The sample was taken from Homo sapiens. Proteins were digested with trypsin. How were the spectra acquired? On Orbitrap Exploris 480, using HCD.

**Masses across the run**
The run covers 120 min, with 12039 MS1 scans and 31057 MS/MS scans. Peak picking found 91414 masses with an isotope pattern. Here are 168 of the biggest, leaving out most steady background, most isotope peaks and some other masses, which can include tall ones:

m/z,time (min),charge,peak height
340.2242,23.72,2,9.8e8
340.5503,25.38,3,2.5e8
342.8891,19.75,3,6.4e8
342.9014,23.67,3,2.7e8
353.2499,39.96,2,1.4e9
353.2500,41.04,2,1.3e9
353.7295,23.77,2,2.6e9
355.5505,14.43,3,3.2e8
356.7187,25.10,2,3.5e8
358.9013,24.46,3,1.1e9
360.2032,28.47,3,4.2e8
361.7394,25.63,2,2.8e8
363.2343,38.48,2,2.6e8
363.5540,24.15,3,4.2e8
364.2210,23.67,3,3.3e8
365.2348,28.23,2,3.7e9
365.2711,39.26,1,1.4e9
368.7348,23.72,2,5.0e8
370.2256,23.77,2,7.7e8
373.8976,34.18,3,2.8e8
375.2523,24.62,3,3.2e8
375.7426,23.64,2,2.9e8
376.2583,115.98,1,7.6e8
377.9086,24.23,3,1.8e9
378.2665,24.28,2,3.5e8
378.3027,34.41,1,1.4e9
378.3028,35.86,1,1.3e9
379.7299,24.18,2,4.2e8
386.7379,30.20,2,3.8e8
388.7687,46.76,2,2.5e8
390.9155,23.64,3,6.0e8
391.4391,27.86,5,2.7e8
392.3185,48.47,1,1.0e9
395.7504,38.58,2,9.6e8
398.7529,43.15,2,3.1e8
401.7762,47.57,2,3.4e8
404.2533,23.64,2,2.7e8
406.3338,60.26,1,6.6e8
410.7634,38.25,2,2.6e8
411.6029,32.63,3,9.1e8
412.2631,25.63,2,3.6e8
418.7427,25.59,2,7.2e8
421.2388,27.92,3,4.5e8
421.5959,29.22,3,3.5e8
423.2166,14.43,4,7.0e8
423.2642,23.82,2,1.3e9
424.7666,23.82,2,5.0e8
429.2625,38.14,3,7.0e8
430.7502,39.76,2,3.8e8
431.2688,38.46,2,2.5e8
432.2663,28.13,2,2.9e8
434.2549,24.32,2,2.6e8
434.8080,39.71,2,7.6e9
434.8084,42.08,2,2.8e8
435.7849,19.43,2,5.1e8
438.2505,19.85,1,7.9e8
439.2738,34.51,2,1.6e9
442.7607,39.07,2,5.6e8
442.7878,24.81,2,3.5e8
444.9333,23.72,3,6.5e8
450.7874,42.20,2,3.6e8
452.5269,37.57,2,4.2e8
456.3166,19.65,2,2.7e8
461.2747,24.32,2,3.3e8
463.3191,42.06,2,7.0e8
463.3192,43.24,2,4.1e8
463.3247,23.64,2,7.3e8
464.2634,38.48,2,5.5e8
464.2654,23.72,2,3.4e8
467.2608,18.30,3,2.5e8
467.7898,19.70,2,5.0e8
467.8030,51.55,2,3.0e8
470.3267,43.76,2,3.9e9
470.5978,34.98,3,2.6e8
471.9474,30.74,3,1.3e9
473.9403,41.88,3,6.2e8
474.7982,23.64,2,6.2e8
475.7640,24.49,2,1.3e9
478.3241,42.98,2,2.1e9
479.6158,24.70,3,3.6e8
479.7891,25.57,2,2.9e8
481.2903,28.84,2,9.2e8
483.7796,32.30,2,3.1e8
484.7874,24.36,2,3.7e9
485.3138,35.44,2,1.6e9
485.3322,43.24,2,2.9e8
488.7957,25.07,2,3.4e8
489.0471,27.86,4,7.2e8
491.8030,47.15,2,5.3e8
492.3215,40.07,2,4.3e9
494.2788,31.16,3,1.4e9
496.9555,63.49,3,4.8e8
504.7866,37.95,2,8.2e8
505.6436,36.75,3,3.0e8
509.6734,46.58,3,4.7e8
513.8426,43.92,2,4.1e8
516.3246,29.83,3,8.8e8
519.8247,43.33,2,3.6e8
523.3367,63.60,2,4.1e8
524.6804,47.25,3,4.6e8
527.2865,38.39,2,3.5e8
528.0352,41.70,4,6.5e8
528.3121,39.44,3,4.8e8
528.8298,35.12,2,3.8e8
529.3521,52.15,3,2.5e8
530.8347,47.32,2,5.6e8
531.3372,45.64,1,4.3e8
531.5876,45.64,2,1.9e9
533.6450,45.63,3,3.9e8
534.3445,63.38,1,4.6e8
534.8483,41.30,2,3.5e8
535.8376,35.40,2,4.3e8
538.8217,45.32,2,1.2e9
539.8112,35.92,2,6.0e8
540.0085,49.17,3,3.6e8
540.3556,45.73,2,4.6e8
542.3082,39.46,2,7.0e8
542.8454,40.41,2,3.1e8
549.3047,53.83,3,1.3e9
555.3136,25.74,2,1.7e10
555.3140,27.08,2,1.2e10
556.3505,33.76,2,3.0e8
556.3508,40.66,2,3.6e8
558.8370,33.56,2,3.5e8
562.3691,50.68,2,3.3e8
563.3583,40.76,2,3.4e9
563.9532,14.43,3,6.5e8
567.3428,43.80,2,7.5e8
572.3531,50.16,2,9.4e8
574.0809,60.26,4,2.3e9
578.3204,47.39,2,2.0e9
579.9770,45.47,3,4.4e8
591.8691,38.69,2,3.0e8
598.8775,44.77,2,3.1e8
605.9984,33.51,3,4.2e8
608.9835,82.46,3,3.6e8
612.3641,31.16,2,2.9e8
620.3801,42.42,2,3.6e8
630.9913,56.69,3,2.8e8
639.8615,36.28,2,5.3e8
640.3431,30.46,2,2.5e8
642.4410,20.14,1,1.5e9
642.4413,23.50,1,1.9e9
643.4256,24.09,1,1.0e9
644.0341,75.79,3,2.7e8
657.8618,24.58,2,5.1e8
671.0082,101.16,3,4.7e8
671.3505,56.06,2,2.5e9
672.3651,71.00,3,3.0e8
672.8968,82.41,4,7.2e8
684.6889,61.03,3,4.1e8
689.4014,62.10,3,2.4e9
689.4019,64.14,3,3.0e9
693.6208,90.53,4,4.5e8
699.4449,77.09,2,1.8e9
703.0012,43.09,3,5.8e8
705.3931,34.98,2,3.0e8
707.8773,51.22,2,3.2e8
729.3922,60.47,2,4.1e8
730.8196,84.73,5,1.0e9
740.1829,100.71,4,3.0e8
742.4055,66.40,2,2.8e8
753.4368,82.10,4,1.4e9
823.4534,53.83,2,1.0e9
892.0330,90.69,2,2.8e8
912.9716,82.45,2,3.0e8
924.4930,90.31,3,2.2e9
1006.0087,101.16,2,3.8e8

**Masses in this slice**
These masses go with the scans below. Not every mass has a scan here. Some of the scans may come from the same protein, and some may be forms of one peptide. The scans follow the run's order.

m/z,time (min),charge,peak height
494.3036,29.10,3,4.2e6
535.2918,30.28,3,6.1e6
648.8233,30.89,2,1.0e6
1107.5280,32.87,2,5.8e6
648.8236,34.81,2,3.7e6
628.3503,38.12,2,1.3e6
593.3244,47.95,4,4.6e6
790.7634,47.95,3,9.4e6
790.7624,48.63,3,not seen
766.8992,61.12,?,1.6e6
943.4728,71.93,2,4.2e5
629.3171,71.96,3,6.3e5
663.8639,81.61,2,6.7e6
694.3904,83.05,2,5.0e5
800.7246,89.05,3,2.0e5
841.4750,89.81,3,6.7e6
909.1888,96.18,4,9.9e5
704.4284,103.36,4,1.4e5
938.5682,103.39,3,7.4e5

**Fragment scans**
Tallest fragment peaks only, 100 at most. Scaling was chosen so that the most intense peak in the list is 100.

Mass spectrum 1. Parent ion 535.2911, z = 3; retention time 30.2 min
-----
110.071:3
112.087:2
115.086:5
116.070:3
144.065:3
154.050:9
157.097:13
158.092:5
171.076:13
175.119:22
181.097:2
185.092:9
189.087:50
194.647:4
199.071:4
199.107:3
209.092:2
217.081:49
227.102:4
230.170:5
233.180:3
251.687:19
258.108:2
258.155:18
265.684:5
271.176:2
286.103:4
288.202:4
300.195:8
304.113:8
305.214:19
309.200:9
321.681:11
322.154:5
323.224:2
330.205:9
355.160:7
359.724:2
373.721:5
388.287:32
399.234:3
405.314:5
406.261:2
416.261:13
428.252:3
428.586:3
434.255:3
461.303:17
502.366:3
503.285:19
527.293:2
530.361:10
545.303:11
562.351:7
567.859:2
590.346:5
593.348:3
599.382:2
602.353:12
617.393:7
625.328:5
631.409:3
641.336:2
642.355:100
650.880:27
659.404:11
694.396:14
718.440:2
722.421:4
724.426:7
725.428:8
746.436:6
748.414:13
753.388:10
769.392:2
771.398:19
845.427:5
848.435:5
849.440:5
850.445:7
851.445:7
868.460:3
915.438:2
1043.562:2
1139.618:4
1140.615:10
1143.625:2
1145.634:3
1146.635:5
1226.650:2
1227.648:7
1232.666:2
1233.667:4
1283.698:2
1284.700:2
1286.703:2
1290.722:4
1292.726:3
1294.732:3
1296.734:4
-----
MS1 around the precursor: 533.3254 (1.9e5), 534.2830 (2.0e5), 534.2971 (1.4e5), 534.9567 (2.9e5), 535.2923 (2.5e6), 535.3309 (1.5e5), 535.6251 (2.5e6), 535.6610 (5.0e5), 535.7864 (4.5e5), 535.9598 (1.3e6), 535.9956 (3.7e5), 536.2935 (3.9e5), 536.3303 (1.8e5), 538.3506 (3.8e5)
Putative peptide: SESPK(+304.21)EPEQLR
Posterior probability: 99%
From: Heterogeneous nuclear ribonucleoprotein A1 (HNRNPA1, P09651) (or a close relative)
Identified fragments: 642.355 -> y5, 189.087 -> a2, 217.081 -> b2, 650.880 -> y8 2+, 175.119 -> y1, 305.214 -> intact tag, 771.398 -> y6, 694.396 -> y9 2+, 157.097 -> internal-SP-CO, 416.261 -> y3, 602.353 -> y7 2+, 321.681 -> y5 2+, 659.404 -> internal-PK(+304.21)E, 545.303 -> y4, 530.361 -> internal-PK(+304.21), 753.388 -> y6-H2O, 185.092 -> internal-SP, 304.113 -> b3, 355.160 -> internal-PEQ, 617.393 -> internal-SPK(+304.21), 562.351 -> internal-K(+304.21)E, 746.436 -> internal-ESPK(+304.21), 158.092 -> y1-NH3, 625.328 -> y5-NH3, 199.071 -> b2-H2O, 286.103 -> b3-H2O, 288.202 -> y2, 227.102 -> internal-EP, 593.348 -> y7-H2O 2+, 434.255 -> y8 3+, 502.366 -> internal-PK(+304.21)-CO, 199.107 -> internal-EP-CO, 399.234 -> y3-NH3, 527.293 -> y4-H2O, 209.092 -> internal-EP-H2O, 258.108 -> internal-EQ, 271.176 -> y2-NH3, 112.087 -> imm(R-NH3), 599.382 -> internal-SPK(+304.21)-H2O

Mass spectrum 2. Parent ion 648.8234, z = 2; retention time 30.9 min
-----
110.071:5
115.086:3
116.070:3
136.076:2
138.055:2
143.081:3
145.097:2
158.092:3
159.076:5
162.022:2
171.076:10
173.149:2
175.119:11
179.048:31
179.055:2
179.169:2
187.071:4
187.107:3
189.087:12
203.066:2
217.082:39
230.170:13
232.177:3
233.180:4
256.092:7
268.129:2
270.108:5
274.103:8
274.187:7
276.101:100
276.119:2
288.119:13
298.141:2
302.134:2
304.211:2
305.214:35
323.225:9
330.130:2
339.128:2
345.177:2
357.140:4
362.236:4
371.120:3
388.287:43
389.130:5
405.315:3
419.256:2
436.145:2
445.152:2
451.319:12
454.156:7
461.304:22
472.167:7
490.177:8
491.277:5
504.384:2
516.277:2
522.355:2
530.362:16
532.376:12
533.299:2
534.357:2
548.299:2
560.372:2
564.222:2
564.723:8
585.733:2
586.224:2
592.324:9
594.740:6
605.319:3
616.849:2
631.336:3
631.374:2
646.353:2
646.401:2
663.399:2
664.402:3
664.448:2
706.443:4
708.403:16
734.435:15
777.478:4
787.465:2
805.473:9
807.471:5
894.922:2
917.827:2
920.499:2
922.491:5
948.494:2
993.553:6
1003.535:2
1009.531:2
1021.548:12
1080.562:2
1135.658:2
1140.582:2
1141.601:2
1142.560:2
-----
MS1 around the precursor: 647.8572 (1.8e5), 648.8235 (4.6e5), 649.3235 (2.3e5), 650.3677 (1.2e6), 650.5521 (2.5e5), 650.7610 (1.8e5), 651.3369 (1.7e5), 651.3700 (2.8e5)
Putative peptide: TDASDVK(+304.21)PC(+57.02)
Posterior probability: 99%
From: Beta-2-glycoprotein 1 (APOH, P02749)
Identified fragments: 276.101 -> y2, 217.082 -> b2, 305.214 -> intact tag, 179.048 -> y1, 708.403 -> y3, 734.435 -> internal-SDVK(+304.21), 288.119 -> b3, 189.087 -> a2, 1021.548 -> b7, 490.177 -> b5, 274.103 -> internal-DAS, 472.167 -> b5-H2O, 256.092 -> internal-DAS-H2O, 993.553 -> a7, 807.471 -> y4, 922.491 -> y5, 389.130 -> internal-DASD, 270.108 -> b3-H2O, 357.140 -> b4-H2O, 1009.531 -> y6, 1080.562 -> y7, 302.134 -> internal-SDV, 1003.535 -> b7-H2O

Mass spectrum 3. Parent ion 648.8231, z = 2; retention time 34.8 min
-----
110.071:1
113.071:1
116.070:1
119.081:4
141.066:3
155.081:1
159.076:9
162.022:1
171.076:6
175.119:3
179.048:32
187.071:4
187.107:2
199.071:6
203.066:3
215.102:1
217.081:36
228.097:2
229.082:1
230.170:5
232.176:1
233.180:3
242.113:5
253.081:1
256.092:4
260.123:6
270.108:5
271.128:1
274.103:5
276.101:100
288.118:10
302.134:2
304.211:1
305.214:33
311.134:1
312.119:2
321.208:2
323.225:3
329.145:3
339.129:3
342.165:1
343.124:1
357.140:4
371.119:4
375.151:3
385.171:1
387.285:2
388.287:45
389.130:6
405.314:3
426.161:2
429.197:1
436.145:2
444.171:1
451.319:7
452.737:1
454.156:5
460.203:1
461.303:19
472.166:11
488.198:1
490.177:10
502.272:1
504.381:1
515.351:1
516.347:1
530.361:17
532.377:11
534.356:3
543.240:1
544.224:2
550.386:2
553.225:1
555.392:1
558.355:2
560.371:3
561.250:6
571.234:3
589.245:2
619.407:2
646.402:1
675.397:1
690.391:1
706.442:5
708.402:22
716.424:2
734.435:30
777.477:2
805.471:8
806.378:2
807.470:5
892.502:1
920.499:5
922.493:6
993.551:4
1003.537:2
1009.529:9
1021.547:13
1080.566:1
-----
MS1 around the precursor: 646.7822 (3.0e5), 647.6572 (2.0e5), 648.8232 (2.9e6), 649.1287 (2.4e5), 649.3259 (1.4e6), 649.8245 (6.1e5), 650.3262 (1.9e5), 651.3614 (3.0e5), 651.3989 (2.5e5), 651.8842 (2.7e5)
The same precursor as scan 2, but 4 min later. Shared peaks include scan 2's b7, y1, y2, y3, y4, y5, y6 and y7.
Putative peptide: TDASDVK(+304.21)PC(+57.02)
Posterior probability: 99%
From: Beta-2-glycoprotein 1 (APOH, P02749)
Identified fragments: 276.101 -> y2, 217.081 -> b2, 305.214 -> intact tag, 179.048 -> y1, 734.435 -> internal-SDVK(+304.21), 708.402 -> y3, 530.361 -> internal-K(+304.21)P, 1021.547 -> b7, 472.166 -> b5-H2O, 532.377 -> internal-VK(+304.21), 490.177 -> b5, 288.118 -> b3, 159.076 -> internal-AS, 1009.529 -> y6, 389.130 -> internal-DASD, 260.123 -> a3, 199.071 -> b2-H2O, 561.250 -> a6, 922.493 -> y5, 274.103 -> internal-DAS, 270.108 -> b3-H2O, 807.470 -> y4, 993.551 -> a7, 187.071 -> internal-DA, 256.092 -> internal-DAS-H2O, 357.140 -> b4-H2O, 141.066 -> internal-AS-H2O, 203.066 -> internal-SD, 571.234 -> b6-H2O, 375.151 -> b4, 1003.537 -> b7-H2O, 302.134 -> internal-SDV, 187.107 -> internal-DV-CO, 589.245 -> b6, 504.381 -> internal-VK(+304.21)-CO, 215.102 -> internal-DV, 502.272 -> b7-H2O 2+, 690.391 -> y3-H2O, 1080.566 -> y7

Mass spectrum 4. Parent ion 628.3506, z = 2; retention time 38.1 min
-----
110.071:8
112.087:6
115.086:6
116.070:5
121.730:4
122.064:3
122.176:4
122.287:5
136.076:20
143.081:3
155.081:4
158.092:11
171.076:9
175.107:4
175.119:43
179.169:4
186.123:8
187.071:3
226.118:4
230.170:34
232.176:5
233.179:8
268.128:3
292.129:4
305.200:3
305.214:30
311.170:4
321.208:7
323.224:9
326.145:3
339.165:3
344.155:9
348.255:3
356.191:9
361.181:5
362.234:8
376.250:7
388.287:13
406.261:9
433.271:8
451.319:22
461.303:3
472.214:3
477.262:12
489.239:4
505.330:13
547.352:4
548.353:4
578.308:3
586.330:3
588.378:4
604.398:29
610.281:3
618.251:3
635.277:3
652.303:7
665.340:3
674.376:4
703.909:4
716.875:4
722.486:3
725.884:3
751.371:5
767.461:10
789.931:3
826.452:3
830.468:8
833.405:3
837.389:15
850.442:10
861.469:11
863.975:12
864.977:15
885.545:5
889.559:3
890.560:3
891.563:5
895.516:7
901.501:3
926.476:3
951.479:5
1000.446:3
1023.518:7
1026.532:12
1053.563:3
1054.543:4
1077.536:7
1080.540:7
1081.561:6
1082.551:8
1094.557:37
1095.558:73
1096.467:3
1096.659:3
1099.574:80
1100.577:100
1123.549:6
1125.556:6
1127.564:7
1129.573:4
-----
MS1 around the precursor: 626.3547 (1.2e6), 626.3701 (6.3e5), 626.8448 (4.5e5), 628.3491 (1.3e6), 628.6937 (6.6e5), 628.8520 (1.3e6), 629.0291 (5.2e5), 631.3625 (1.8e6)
Putative peptide: (+304.21)-TVVYQGER
Posterior probability: 99%
From: Beta-2-glycoprotein 1 (APOH, P02749)
Identified fragments: 175.119 -> y1, 305.214 -> intact tag, 604.398 -> b3, 136.076 -> imm(Y), 505.330 -> b2, 158.092 -> y1-NH3, 767.461 -> b4, 850.442 -> y7, 406.261 -> b1, 344.155 -> y3-NH3, 895.516 -> b5, 652.303 -> y5, 112.087 -> imm(R-NH3), 751.371 -> y6, 361.181 -> y3, 489.239 -> y4, 635.277 -> y5-NH3, 472.214 -> y4-NH3, 833.405 -> y7-NH3

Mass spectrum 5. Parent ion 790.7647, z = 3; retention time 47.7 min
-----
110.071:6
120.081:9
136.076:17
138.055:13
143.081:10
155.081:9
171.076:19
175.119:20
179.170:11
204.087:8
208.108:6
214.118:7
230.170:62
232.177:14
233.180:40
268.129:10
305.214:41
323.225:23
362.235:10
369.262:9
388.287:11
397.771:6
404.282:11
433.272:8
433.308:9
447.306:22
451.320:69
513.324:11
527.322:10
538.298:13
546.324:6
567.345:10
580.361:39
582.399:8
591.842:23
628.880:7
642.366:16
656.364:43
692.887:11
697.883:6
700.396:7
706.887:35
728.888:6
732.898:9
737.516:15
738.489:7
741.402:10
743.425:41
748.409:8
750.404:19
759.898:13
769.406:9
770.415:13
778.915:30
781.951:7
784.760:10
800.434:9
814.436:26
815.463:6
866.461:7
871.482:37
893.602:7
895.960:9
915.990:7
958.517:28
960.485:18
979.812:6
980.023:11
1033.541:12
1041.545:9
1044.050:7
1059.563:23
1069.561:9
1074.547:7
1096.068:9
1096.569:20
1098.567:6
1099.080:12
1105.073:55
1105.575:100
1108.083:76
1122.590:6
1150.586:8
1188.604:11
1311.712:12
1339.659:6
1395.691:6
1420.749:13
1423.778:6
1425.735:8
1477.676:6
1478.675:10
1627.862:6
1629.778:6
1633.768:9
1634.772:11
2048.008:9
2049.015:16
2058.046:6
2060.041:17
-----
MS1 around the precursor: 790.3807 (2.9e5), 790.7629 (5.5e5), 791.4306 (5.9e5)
Putative peptide: (+304.21)-K(+304.21)GVC(+57.02)EETSGAYEK(+304.21)
Posterior probability: 99%
From: Protein AMBP (AMBP, P02760)
Identified fragments: 451.320 -> y1, 656.364 -> b6 2+, 743.425 -> y3, 305.214 -> intact tag, 580.361 -> y2, 871.482 -> y5, 706.887 -> b7 2+, 778.915 -> b9 2+, 958.517 -> y6, 814.436 -> b10 2+, 1059.563 -> y7, 591.842 -> b5 2+, 447.306 -> b3 2+, 750.404 -> b8 2+, 960.485 -> b12 2+, 136.076 -> imm(Y), 737.516 -> b1, 1311.712 -> b6, 1634.772 -> y12 13C, 1188.604 -> y8, 741.402 -> b8-H2O 2+, 527.322 -> b4 2+, 1478.675 -> y10 13C, 784.760 -> prec-H2O 3+, 1633.768 -> y12, 1041.545 -> y7-H2O, 369.262 -> b1 2+, 895.960 -> b11 2+, 433.308 -> y1-H2O, 893.602 -> b3, 1627.862 -> b10, 1477.676 -> y10, 397.771 -> b2 2+, 697.883 -> b7-H2O 2+

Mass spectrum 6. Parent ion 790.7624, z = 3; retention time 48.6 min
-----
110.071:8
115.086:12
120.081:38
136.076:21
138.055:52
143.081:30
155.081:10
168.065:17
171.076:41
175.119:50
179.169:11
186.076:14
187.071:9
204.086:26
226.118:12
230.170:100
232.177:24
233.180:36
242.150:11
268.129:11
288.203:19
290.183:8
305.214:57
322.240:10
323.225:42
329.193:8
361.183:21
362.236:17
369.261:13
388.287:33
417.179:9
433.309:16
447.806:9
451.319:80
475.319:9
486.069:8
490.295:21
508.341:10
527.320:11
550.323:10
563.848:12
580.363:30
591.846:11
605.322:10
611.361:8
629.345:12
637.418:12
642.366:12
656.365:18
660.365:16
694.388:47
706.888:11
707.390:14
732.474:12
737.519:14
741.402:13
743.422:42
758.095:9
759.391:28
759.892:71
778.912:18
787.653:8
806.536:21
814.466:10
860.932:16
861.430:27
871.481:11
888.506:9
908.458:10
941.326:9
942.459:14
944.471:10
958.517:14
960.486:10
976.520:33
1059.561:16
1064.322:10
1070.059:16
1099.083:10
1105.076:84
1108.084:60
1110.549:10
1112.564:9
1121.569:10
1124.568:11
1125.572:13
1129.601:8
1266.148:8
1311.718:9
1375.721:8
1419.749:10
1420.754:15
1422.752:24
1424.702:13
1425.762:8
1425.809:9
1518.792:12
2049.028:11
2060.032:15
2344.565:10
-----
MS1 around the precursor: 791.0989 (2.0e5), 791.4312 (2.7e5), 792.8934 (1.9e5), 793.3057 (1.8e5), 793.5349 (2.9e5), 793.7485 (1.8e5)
The same precursor as scan 5. The peaks in common include scan 5's b9 2+, b12 2+, y1, y2, y3, y5, y6 and y7.
Putative peptide: (+304.21)-K(+304.21)GVC(+57.02)EETSGAYEK(+304.21)
Posterior probability: 99%
From: Protein AMBP (AMBP, P02760)
Identified fragments: 451.319 -> y1, 305.214 -> intact tag, 743.422 -> y3, 580.363 -> y2, 136.076 -> imm(Y), 656.365 -> b6 2+, 778.912 -> b9 2+, 1059.561 -> y7, 433.309 -> y1-H2O, 707.390 -> b7 2+ 13C, 737.519 -> b1, 958.517 -> y6, 741.402 -> b8-H2O 2+, 369.261 -> b1 2+, 527.320 -> b4 2+, 591.846 -> b5 2+, 871.481 -> y5, 706.888 -> b7 2+, 960.486 -> b12 2+, 814.466 -> y4, 1311.718 -> b6

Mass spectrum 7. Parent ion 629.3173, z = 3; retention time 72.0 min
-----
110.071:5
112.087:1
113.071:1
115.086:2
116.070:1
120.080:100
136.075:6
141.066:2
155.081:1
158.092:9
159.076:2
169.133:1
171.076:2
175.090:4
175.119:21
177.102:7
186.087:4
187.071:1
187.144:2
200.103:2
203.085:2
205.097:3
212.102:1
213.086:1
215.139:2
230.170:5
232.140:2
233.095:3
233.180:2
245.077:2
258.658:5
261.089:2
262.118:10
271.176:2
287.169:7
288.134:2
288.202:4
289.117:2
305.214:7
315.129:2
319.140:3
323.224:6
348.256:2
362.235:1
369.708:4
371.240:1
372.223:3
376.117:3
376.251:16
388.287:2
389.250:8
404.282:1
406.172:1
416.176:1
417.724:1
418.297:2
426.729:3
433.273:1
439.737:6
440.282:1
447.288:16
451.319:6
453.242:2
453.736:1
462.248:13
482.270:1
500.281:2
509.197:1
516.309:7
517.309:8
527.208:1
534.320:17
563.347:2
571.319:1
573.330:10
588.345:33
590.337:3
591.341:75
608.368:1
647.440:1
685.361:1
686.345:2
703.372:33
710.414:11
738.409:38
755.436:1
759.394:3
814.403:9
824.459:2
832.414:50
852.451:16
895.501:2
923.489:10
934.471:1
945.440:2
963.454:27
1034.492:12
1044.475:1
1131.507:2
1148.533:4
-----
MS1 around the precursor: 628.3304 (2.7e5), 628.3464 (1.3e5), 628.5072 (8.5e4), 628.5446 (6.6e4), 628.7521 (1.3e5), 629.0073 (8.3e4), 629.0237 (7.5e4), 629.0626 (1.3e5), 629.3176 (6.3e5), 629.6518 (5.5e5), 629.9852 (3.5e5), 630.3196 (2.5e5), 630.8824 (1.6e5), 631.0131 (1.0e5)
Putative peptide: (+304.21)-AASGFNAMEDAQTLR
Posterior probability: 99%
From: Annexin A4 (ANXA4, P09525)
Identified fragments: 120.080 -> imm(F), 591.341 -> b4, 832.414 -> y7, 738.409 -> b5, 588.345 -> y5, 703.372 -> y6, 963.454 -> y8, 175.119 -> y1, 534.320 -> b3, 447.288 -> b2, 852.451 -> b6, 376.251 -> b1, 1034.492 -> y9, 710.414 -> a5, 923.489 -> b7, 573.330 -> b4-H2O, 262.118 -> internal-FN, 158.092 -> y1-NH3, 814.403 -> y7-H2O, 517.309 -> y4, 389.250 -> y3, 305.214 -> intact tag, 516.309 -> b3-H2O, 177.102 -> internal-GF-CO, 1148.533 -> y10, 288.202 -> y2, 186.087 -> internal-NA, 175.090 -> internal-AM-CO, 319.140 -> internal-GFN, 205.097 -> internal-GF, 372.223 -> y3-NH3, 233.095 -> internal-ME-CO, 376.117 -> internal-MED, 215.139 -> internal-TL, 563.347 -> a4, 261.089 -> internal-ME, 187.144 -> internal-TL-CO, 271.176 -> y2-NH3, 686.345 -> y6-NH3, 348.256 -> a1, 141.066 -> internal-AS-H2O, 500.281 -> y4-NH3, 315.129 -> internal-DAQ, 200.103 -> internal-AQ, 1131.507 -> y10-NH3, 824.459 -> a6, 159.076 -> internal-AS, 203.085 -> internal-AM, 945.440 -> y8-H2O, 245.077 -> internal-ED, 571.319 -> y5-NH3, 187.071 -> internal-DA, 112.087 -> imm(R-NH3), 685.361 -> y6-H2O, 406.172 -> internal-SGFN, 416.176 -> internal-DAQT, 371.240 -> y3-H2O

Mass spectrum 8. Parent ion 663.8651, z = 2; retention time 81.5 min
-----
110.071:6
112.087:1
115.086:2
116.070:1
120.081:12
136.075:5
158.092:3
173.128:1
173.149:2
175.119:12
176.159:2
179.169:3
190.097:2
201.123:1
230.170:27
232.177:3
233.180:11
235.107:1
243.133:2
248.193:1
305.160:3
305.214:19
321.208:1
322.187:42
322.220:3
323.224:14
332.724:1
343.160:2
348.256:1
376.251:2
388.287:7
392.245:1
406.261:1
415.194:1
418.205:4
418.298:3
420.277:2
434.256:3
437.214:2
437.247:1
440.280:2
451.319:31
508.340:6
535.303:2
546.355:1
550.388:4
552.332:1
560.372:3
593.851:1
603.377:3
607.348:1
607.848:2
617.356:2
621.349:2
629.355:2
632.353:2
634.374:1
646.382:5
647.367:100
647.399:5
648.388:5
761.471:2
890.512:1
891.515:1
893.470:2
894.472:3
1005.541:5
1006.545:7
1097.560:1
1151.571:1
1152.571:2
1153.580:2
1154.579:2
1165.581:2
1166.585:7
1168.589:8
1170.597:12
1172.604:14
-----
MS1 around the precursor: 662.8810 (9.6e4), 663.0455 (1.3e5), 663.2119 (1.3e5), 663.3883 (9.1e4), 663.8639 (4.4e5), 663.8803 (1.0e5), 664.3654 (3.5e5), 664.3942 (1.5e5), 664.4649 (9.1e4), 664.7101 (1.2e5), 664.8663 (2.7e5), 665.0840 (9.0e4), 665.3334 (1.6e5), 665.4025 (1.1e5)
Putative peptide: (+304.21)-ETLLQ(+0.98)DFR
Posterior probability: 99%
From: Protein AMBP (AMBP, P02760)
Identified fragments: 322.187 -> y2, 305.214 -> intact tag, 175.119 -> y1, 120.081 -> imm(F), 1005.541 -> b6, 648.388 -> b3, 305.160 -> y2-NH3, 434.256 -> b1, 158.092 -> y1-NH3, 535.303 -> b2, 437.214 -> y3, 761.471 -> b4, 893.470 -> y7, 406.261 -> a1, 891.515 -> b5 13C, 112.087 -> imm(R-NH3), 890.512 -> b5

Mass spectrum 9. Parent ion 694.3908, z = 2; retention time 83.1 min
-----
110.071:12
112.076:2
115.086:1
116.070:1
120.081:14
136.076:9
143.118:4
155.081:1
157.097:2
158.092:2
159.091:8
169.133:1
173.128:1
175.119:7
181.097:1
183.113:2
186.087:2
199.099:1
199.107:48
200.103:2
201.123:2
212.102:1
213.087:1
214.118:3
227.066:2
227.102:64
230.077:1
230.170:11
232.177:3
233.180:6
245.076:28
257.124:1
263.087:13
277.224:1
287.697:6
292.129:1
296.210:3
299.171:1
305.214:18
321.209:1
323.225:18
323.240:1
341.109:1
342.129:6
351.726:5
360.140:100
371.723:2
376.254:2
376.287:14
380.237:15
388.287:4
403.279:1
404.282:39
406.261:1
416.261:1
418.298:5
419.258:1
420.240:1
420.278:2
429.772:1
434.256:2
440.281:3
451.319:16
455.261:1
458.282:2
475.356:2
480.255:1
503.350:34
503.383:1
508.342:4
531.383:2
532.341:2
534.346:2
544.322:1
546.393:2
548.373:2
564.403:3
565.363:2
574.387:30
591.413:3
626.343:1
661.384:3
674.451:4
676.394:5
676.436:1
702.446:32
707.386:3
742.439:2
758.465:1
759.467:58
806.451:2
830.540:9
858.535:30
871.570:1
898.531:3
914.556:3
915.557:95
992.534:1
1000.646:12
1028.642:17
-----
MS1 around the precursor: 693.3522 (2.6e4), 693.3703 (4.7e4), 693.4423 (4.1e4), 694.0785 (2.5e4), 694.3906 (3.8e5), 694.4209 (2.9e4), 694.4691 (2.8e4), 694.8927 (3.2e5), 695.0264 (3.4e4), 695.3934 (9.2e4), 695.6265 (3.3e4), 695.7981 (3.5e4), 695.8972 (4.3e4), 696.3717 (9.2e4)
Putative peptide: (+304.21)-VVAQGVGIPED
Posterior probability: 99%
From: Protein AMBP (AMBP, P02760)
Identified fragments: 360.140 -> y3, 915.557 -> b7, 227.102 -> internal-PE, 759.467 -> b5, 199.107 -> internal-PE-CO, 404.282 -> b1, 503.350 -> b2, 702.446 -> b4, 858.535 -> b6, 574.387 -> b3, 245.076 -> y2-H2O, 305.214 -> intact tag, 1028.642 -> b8, 376.287 -> a1, 263.087 -> y2, 1000.646 -> a8, 830.540 -> a6, 342.129 -> y3-H2O, 674.451 -> a4, 898.531 -> b7-NH3, 214.118 -> internal-GVG, 200.103 -> internal-AQ, 546.393 -> a3, 157.097 -> internal-GV, 475.356 -> a2, 742.439 -> b5-NH3, 186.087 -> internal-QG, 158.092 -> internal-QG-CO, 299.171 -> internal-VAQ, 257.124 -> internal-AQG

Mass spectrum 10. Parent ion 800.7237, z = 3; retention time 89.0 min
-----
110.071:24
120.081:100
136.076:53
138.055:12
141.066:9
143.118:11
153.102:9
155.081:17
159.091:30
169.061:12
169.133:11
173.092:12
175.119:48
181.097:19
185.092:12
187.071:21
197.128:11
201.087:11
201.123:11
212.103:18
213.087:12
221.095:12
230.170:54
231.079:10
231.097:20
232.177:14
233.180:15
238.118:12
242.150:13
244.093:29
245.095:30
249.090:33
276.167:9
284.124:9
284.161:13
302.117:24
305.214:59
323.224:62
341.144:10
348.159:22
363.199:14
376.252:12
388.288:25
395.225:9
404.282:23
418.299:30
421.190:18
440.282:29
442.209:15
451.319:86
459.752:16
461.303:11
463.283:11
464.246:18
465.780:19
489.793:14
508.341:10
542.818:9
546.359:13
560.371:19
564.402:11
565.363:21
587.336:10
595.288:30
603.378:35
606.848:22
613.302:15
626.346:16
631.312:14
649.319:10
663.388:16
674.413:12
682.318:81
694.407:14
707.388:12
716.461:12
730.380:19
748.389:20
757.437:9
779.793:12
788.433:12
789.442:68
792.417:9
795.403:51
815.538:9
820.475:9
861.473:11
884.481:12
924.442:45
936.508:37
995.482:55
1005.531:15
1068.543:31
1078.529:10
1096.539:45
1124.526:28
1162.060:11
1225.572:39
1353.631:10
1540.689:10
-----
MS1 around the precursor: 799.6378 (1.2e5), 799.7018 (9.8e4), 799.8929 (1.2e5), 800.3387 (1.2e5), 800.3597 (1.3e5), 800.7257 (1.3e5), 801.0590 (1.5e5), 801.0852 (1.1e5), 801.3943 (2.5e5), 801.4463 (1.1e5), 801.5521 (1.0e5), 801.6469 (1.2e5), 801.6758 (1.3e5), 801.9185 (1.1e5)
Putative peptide: M(+15.99)TVSTLVLGEGATEAEISMTSTR
Posterior probability: 99%
From: Protein AMBP (AMBP, P02760)
Identified fragments: 682.318 -> y6, 995.482 -> y9, 795.403 -> y7, 175.119 -> y1, 924.442 -> y8, 1225.572 -> y11, 249.090 -> b2, 595.288 -> y5, 244.093 -> internal-GEG, 1124.526 -> y10, 348.159 -> b3, 748.389 -> b7, 730.380 -> b7-H2O, 464.246 -> y4, 631.312 -> b6-H2O, 363.199 -> y3, 284.161 -> b3-CH4SO, 221.095 -> a2, 185.092 -> b2-CH4SO, 861.473 -> b8, 649.319 -> b6, 231.079 -> b2-H2O, 1353.631 -> y13, 276.167 -> y2

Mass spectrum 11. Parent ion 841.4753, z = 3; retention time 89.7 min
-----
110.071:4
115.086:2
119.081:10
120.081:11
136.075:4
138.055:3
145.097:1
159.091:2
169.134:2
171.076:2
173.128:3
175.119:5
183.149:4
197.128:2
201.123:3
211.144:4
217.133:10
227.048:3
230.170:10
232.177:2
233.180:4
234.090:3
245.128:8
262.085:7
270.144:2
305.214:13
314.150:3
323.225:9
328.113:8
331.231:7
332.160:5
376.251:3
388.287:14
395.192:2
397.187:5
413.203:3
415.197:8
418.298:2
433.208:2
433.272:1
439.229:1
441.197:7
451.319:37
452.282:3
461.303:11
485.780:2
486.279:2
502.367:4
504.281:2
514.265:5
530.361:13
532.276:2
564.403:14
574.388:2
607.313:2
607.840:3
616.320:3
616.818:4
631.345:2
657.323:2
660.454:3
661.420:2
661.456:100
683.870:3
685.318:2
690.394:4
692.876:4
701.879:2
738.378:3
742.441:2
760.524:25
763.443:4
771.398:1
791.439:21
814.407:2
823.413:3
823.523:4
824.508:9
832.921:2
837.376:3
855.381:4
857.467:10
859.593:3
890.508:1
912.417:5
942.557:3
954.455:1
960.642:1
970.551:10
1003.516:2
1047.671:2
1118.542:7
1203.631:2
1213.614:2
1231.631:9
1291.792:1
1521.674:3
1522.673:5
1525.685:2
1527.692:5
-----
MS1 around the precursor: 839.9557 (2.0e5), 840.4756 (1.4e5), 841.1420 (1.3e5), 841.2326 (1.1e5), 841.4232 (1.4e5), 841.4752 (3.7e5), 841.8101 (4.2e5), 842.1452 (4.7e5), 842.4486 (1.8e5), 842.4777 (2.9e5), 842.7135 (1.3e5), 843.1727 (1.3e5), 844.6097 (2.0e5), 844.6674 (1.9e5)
Putative peptide: TC(+57.02)PK(+304.21)PDDLPFSTVVPLK(+304.21)
Posterior probability: 99%
From: Beta-2-glycoprotein 1 (APOH, P02749)
Identified fragments: 661.456 -> y3, 451.319 -> y1, 760.524 -> y4, 791.439 -> b4, 564.403 -> y2, 530.361 -> internal-PK(+304.21), 305.214 -> intact tag, 120.081 -> imm(F), 217.133 -> internal-PF-CO, 857.467 -> internal-PK(+304.21)PDD, 970.551 -> internal-PK(+304.21)PDDL, 1231.631 -> b8, 245.128 -> internal-PF, 328.113 -> internal-PDD, 441.197 -> internal-PDDL, 262.085 -> b2, 331.231 -> y3 2+, 1118.542 -> b7, 332.160 -> internal-PFS, 183.149 -> internal-LP-CO, 502.367 -> internal-PK(+304.21)-CO, 763.443 -> a4, 211.144 -> internal-LP, 690.394 -> internal-C(+57.02)PK(+304.21), 616.818 -> b8 2+ 13C, 616.320 -> b8 2+, 314.150 -> internal-PFS-H2O, 234.090 -> a2, 201.123 -> internal-TV, 738.378 -> b10 2+, 823.413 -> b12-H2O 2+, 859.593 -> y5, 173.128 -> internal-TV-CO, 433.208 -> internal-PFST, 685.318 -> internal-PDDLPF, 197.128 -> internal-VP, 1203.631 -> a8, 1047.671 -> y7, 742.441 -> internal-PK(+304.21)PD, 631.345 -> internal-PFSTVV, 532.276 -> internal-PFSTV, 169.134 -> internal-VP-CO, 1003.516 -> b6, 607.313 -> b8-H2O 2+, 1213.614 -> b8-H2O, 960.642 -> y6, 1291.792 -> y9

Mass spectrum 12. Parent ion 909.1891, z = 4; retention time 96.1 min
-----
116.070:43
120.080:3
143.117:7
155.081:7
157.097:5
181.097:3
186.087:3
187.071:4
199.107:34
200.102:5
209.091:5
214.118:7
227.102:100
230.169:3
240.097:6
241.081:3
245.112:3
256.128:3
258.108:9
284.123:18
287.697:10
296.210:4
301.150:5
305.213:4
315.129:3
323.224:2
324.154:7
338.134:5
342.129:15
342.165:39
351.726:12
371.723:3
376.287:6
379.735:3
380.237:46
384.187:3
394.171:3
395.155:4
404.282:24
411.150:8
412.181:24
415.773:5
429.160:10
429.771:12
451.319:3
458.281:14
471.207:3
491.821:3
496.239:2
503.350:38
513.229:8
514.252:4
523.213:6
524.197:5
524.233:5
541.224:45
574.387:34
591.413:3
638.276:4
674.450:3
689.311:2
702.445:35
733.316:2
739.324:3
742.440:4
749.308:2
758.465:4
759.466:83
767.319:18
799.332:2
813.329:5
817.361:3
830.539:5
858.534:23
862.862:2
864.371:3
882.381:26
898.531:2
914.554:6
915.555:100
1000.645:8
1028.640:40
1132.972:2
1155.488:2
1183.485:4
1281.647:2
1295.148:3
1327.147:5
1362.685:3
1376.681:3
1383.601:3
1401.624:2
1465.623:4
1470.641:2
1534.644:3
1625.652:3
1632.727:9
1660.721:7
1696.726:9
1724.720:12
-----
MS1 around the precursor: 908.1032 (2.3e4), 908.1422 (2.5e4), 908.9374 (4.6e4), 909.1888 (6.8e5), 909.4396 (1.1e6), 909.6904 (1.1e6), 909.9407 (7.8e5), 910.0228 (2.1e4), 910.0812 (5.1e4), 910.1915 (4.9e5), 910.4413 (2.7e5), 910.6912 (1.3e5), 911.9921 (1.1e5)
Compared with scan 9, this peptide measures about 2245.96 Da heavier. Recurring here: that scan's b1, b2, b3, b4, b5, b6, b7 and b8.
Putative peptide: (+304.21)-VVAQGVGIPEDSIFTM(+15.99)ADRGEC(+57.02)VPGEQEPEP
Posterior probability: 80%
Next best: (+304.21)-VVAQGVGIP(+15.99)EDSIFTMADRGEC(+57.02)VPGEQEPEP [20%]
Too few site-determining ions to place the modification firmly.
From: Protein AMBP (AMBP, P02760)
Identified fragments for the leading candidate: 915.555 -> b7, 227.102 -> y2-H2O, 759.466 -> b5, 541.224 -> internal-PGEQE, 116.070 -> y1, 1028.640 -> b8, 342.165 -> y3, 503.350 -> b2, 702.445 -> b4, 574.387 -> b3, 882.381 -> y8, 404.282 -> b1, 412.181 -> internal-PGEQ, 858.534 -> b6, 767.319 -> y7-H2O, 284.123 -> internal-PGE, 342.129 -> internal-PED, 429.160 -> internal-PEDS, 258.108 -> internal-EQ, 1000.645 -> a8, 214.118 -> internal-GVG, 324.154 -> y3-H2O, 155.081 -> internal-PG, 240.097 -> internal-EQ-H2O, 376.287 -> a1, 830.539 -> a6, 200.102 -> internal-AQ, 1327.147 -> b22 2+, 157.097 -> internal-GV, 187.071 -> internal-AD, 638.276 -> internal-PGEQEP, 305.213 -> intact tag, 742.440 -> b5-NH3, 1465.623 -> y13-H2O, 315.129 -> internal-GEQ, 1376.681 -> b23 2+, 120.080 -> imm(F), 864.371 -> y8-H2O, 471.207 -> y4, 245.112 -> y2, 186.087 -> internal-QG, 674.450 -> a4, 689.311 -> internal-PEDSIF, 898.531 -> b7-NH3, 733.316 -> y13-H2O 2+

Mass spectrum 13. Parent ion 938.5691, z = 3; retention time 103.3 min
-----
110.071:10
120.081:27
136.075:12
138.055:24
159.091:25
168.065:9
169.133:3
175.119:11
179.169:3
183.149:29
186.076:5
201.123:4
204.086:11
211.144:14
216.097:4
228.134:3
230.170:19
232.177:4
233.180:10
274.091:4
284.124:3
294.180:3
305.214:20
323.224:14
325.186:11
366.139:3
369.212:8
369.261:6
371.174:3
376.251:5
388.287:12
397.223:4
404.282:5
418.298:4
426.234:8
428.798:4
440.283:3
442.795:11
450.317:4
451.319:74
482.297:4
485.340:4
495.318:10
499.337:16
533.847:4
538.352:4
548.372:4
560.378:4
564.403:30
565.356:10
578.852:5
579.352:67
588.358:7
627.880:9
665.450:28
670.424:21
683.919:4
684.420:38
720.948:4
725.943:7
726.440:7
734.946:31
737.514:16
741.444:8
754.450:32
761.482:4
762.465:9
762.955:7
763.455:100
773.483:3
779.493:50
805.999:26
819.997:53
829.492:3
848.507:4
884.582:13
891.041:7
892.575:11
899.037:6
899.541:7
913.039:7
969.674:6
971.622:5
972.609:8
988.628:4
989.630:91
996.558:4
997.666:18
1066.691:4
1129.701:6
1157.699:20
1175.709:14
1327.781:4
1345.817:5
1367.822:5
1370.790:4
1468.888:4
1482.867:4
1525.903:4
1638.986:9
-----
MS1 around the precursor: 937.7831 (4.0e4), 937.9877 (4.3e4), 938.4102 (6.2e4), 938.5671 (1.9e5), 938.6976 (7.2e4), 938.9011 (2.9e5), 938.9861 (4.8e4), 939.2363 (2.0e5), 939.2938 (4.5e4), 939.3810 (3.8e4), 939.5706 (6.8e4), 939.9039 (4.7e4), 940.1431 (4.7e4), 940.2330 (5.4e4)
Putative peptide: (+304.21)-K(+304.21)FIC(+57.02)PLTGLWPINTLK(+304.21)
Posterior probability: 99%
From: Beta-2-glycoprotein 1 (APOH, P02749)
Identified fragments: 763.455 -> b8 2+, 989.630 -> y6, 451.319 -> y1, 579.352 -> b4 2+, 819.997 -> b9 2+, 779.493 -> y4, 684.420 -> b6 2+, 754.450 -> b8-H2O 2+, 734.946 -> b7 2+, 564.403 -> y2, 183.149 -> internal-PL-CO, 665.450 -> y3, 120.081 -> imm(F), 159.091 -> imm(W), 305.214 -> intact tag, 1157.699 -> b4, 997.666 -> b3, 499.337 -> b3 2+, 737.514 -> b1, 1175.709 -> y7, 211.144 -> internal-PL, 884.582 -> b2, 325.186 -> internal-PIN, 892.575 -> y5, 442.795 -> b2 2+, 495.318 -> y6 2+, 1638.986 -> b9, 627.880 -> b5 2+, 762.465 -> y4-NH3, 426.234 -> internal-PINT, 972.609 -> y6-NH3, 369.212 -> internal-PLTG, 726.440 -> b7-H2O 2+ 13C, 588.358 -> y7 2+, 725.943 -> b7-H2O 2+, 913.039 -> b10 2+, 969.674 -> a3, 1129.701 -> a4, 369.261 -> b1 2+, 1367.822 -> b6, 971.622 -> y6-H2O, 1345.817 -> y9, 1525.903 -> b8, 761.482 -> y4-H2O, 216.097 -> internal-NT, 397.223 -> internal-LWP, 482.297 -> internal-PLTGL, 1468.888 -> b7, 371.174 -> internal-IC(+57.02)P, 228.134 -> internal-IN

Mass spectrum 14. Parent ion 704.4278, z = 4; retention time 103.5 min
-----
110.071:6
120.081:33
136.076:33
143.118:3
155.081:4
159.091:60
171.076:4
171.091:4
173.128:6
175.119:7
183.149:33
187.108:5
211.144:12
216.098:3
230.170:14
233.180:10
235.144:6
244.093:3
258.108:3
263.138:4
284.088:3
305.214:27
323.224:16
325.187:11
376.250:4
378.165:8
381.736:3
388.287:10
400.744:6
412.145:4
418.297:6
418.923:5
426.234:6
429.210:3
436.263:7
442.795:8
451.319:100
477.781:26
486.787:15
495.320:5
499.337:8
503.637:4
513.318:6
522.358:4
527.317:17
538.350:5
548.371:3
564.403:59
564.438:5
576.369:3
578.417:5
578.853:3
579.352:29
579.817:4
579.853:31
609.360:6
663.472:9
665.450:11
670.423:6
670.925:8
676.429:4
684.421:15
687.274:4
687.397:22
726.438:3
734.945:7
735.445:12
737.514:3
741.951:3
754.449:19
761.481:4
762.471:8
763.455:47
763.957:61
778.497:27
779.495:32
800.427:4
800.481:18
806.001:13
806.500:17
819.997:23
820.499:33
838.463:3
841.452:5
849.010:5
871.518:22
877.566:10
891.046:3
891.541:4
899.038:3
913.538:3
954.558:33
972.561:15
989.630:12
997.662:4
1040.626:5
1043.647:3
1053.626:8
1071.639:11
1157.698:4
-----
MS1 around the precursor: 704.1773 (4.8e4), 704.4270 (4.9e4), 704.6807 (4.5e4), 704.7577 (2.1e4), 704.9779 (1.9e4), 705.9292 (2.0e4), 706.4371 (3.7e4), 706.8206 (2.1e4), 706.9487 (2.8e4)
Putative peptide: (+304.21)-K(+304.21)FIC(+57.02)PLTGLWPINTLK(+304.21) via the M+1 peak
Posterior probability: 99%
From: Beta-2-glycoprotein 1 (APOH, P02749)
Identified fragments: 451.319 -> y1, 763.957 -> b8 2+ 13C, 159.091 -> imm(W), 564.403 -> y2, 763.455 -> b8 2+, 120.081 -> imm(F), 183.149 -> internal-PL-CO, 820.499 -> b9 2+ 13C, 779.495 -> y4, 579.853 -> b4 2+ 13C, 579.352 -> b4 2+, 305.214 -> intact tag, 819.997 -> b9 2+, 754.449 -> b8-H2O 2+, 684.421 -> b6 2+, 735.445 -> b7 2+ 13C, 989.630 -> y6, 211.144 -> internal-PL, 665.450 -> y3, 325.187 -> internal-PIN, 442.795 -> b2 2+, 499.337 -> b3 2+, 762.471 -> y4-NH3, 734.945 -> b7 2+, 426.234 -> internal-PINT, 495.320 -> y6 2+, 997.662 -> b3, 1157.698 -> b4, 761.481 -> y4-H2O, 216.098 -> internal-NT, 726.438 -> b7-NH3 2+, 737.514 -> b1, 381.736 -> y4-NH3 2+

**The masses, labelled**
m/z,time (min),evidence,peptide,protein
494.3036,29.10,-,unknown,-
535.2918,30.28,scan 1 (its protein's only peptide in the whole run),SESPK(+304.21)EPEQLR,HNRNPA1 (or a close relative) (rests on one peptide)
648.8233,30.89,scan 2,TDASDVK(+304.21)PC(+57.02),APOH
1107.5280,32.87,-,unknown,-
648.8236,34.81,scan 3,TDASDVK(+304.21)PC(+57.02),APOH
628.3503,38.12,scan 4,(+304.21)-TVVYQGER,APOH
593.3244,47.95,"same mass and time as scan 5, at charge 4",(+304.21)-K(+304.21)GVC(+57.02)EETSGAYEK(+304.21),AMBP
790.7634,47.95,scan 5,(+304.21)-K(+304.21)GVC(+57.02)EETSGAYEK(+304.21),AMBP
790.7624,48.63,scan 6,(+304.21)-K(+304.21)GVC(+57.02)EETSGAYEK(+304.21),AMBP
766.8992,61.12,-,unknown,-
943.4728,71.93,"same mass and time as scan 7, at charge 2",(+304.21)-AASGFNAMEDAQTLR,ANXA4
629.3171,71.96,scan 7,(+304.21)-AASGFNAMEDAQTLR,ANXA4
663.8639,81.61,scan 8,(+304.21)-ETLLQ(+0.98)DFR,AMBP
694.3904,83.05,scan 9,(+304.21)-VVAQGVGIPED,AMBP
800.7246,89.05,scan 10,M(+15.99)TVSTLVLGEGATEAEISMTSTR,AMBP
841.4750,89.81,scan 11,TC(+57.02)PK(+304.21)PDDLPFSTVVPLK(+304.21),APOH
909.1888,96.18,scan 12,(+304.21)-VVAQGVGIPEDSIFTM(+15.99)ADRGEC(+57.02)VPGEQEPEP (site uncertain),AMBP
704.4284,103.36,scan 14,(+304.21)-K(+304.21)FIC(+57.02)PLTGLWPINTLK(+304.21) via the M+1 peak,APOH
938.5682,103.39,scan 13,(+304.21)-K(+304.21)FIC(+57.02)PLTGLWPINTLK(+304.21),APOH

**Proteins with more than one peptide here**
- Scans 2, 3, 4, 11, 13 and 14: 4 peptides of Beta-2-glycoprotein 1 (APOH, P02749). These scans cover residues 22-38, 63-78, 272-279 and 337-345 of its 345 residues.
- Scans 5, 6, 8, 9, 10 and 12: 5 peptides of Protein AMBP (AMBP, P02760). These scans cover residues 63-85, 88-100 and 159-197 of its 352 residues.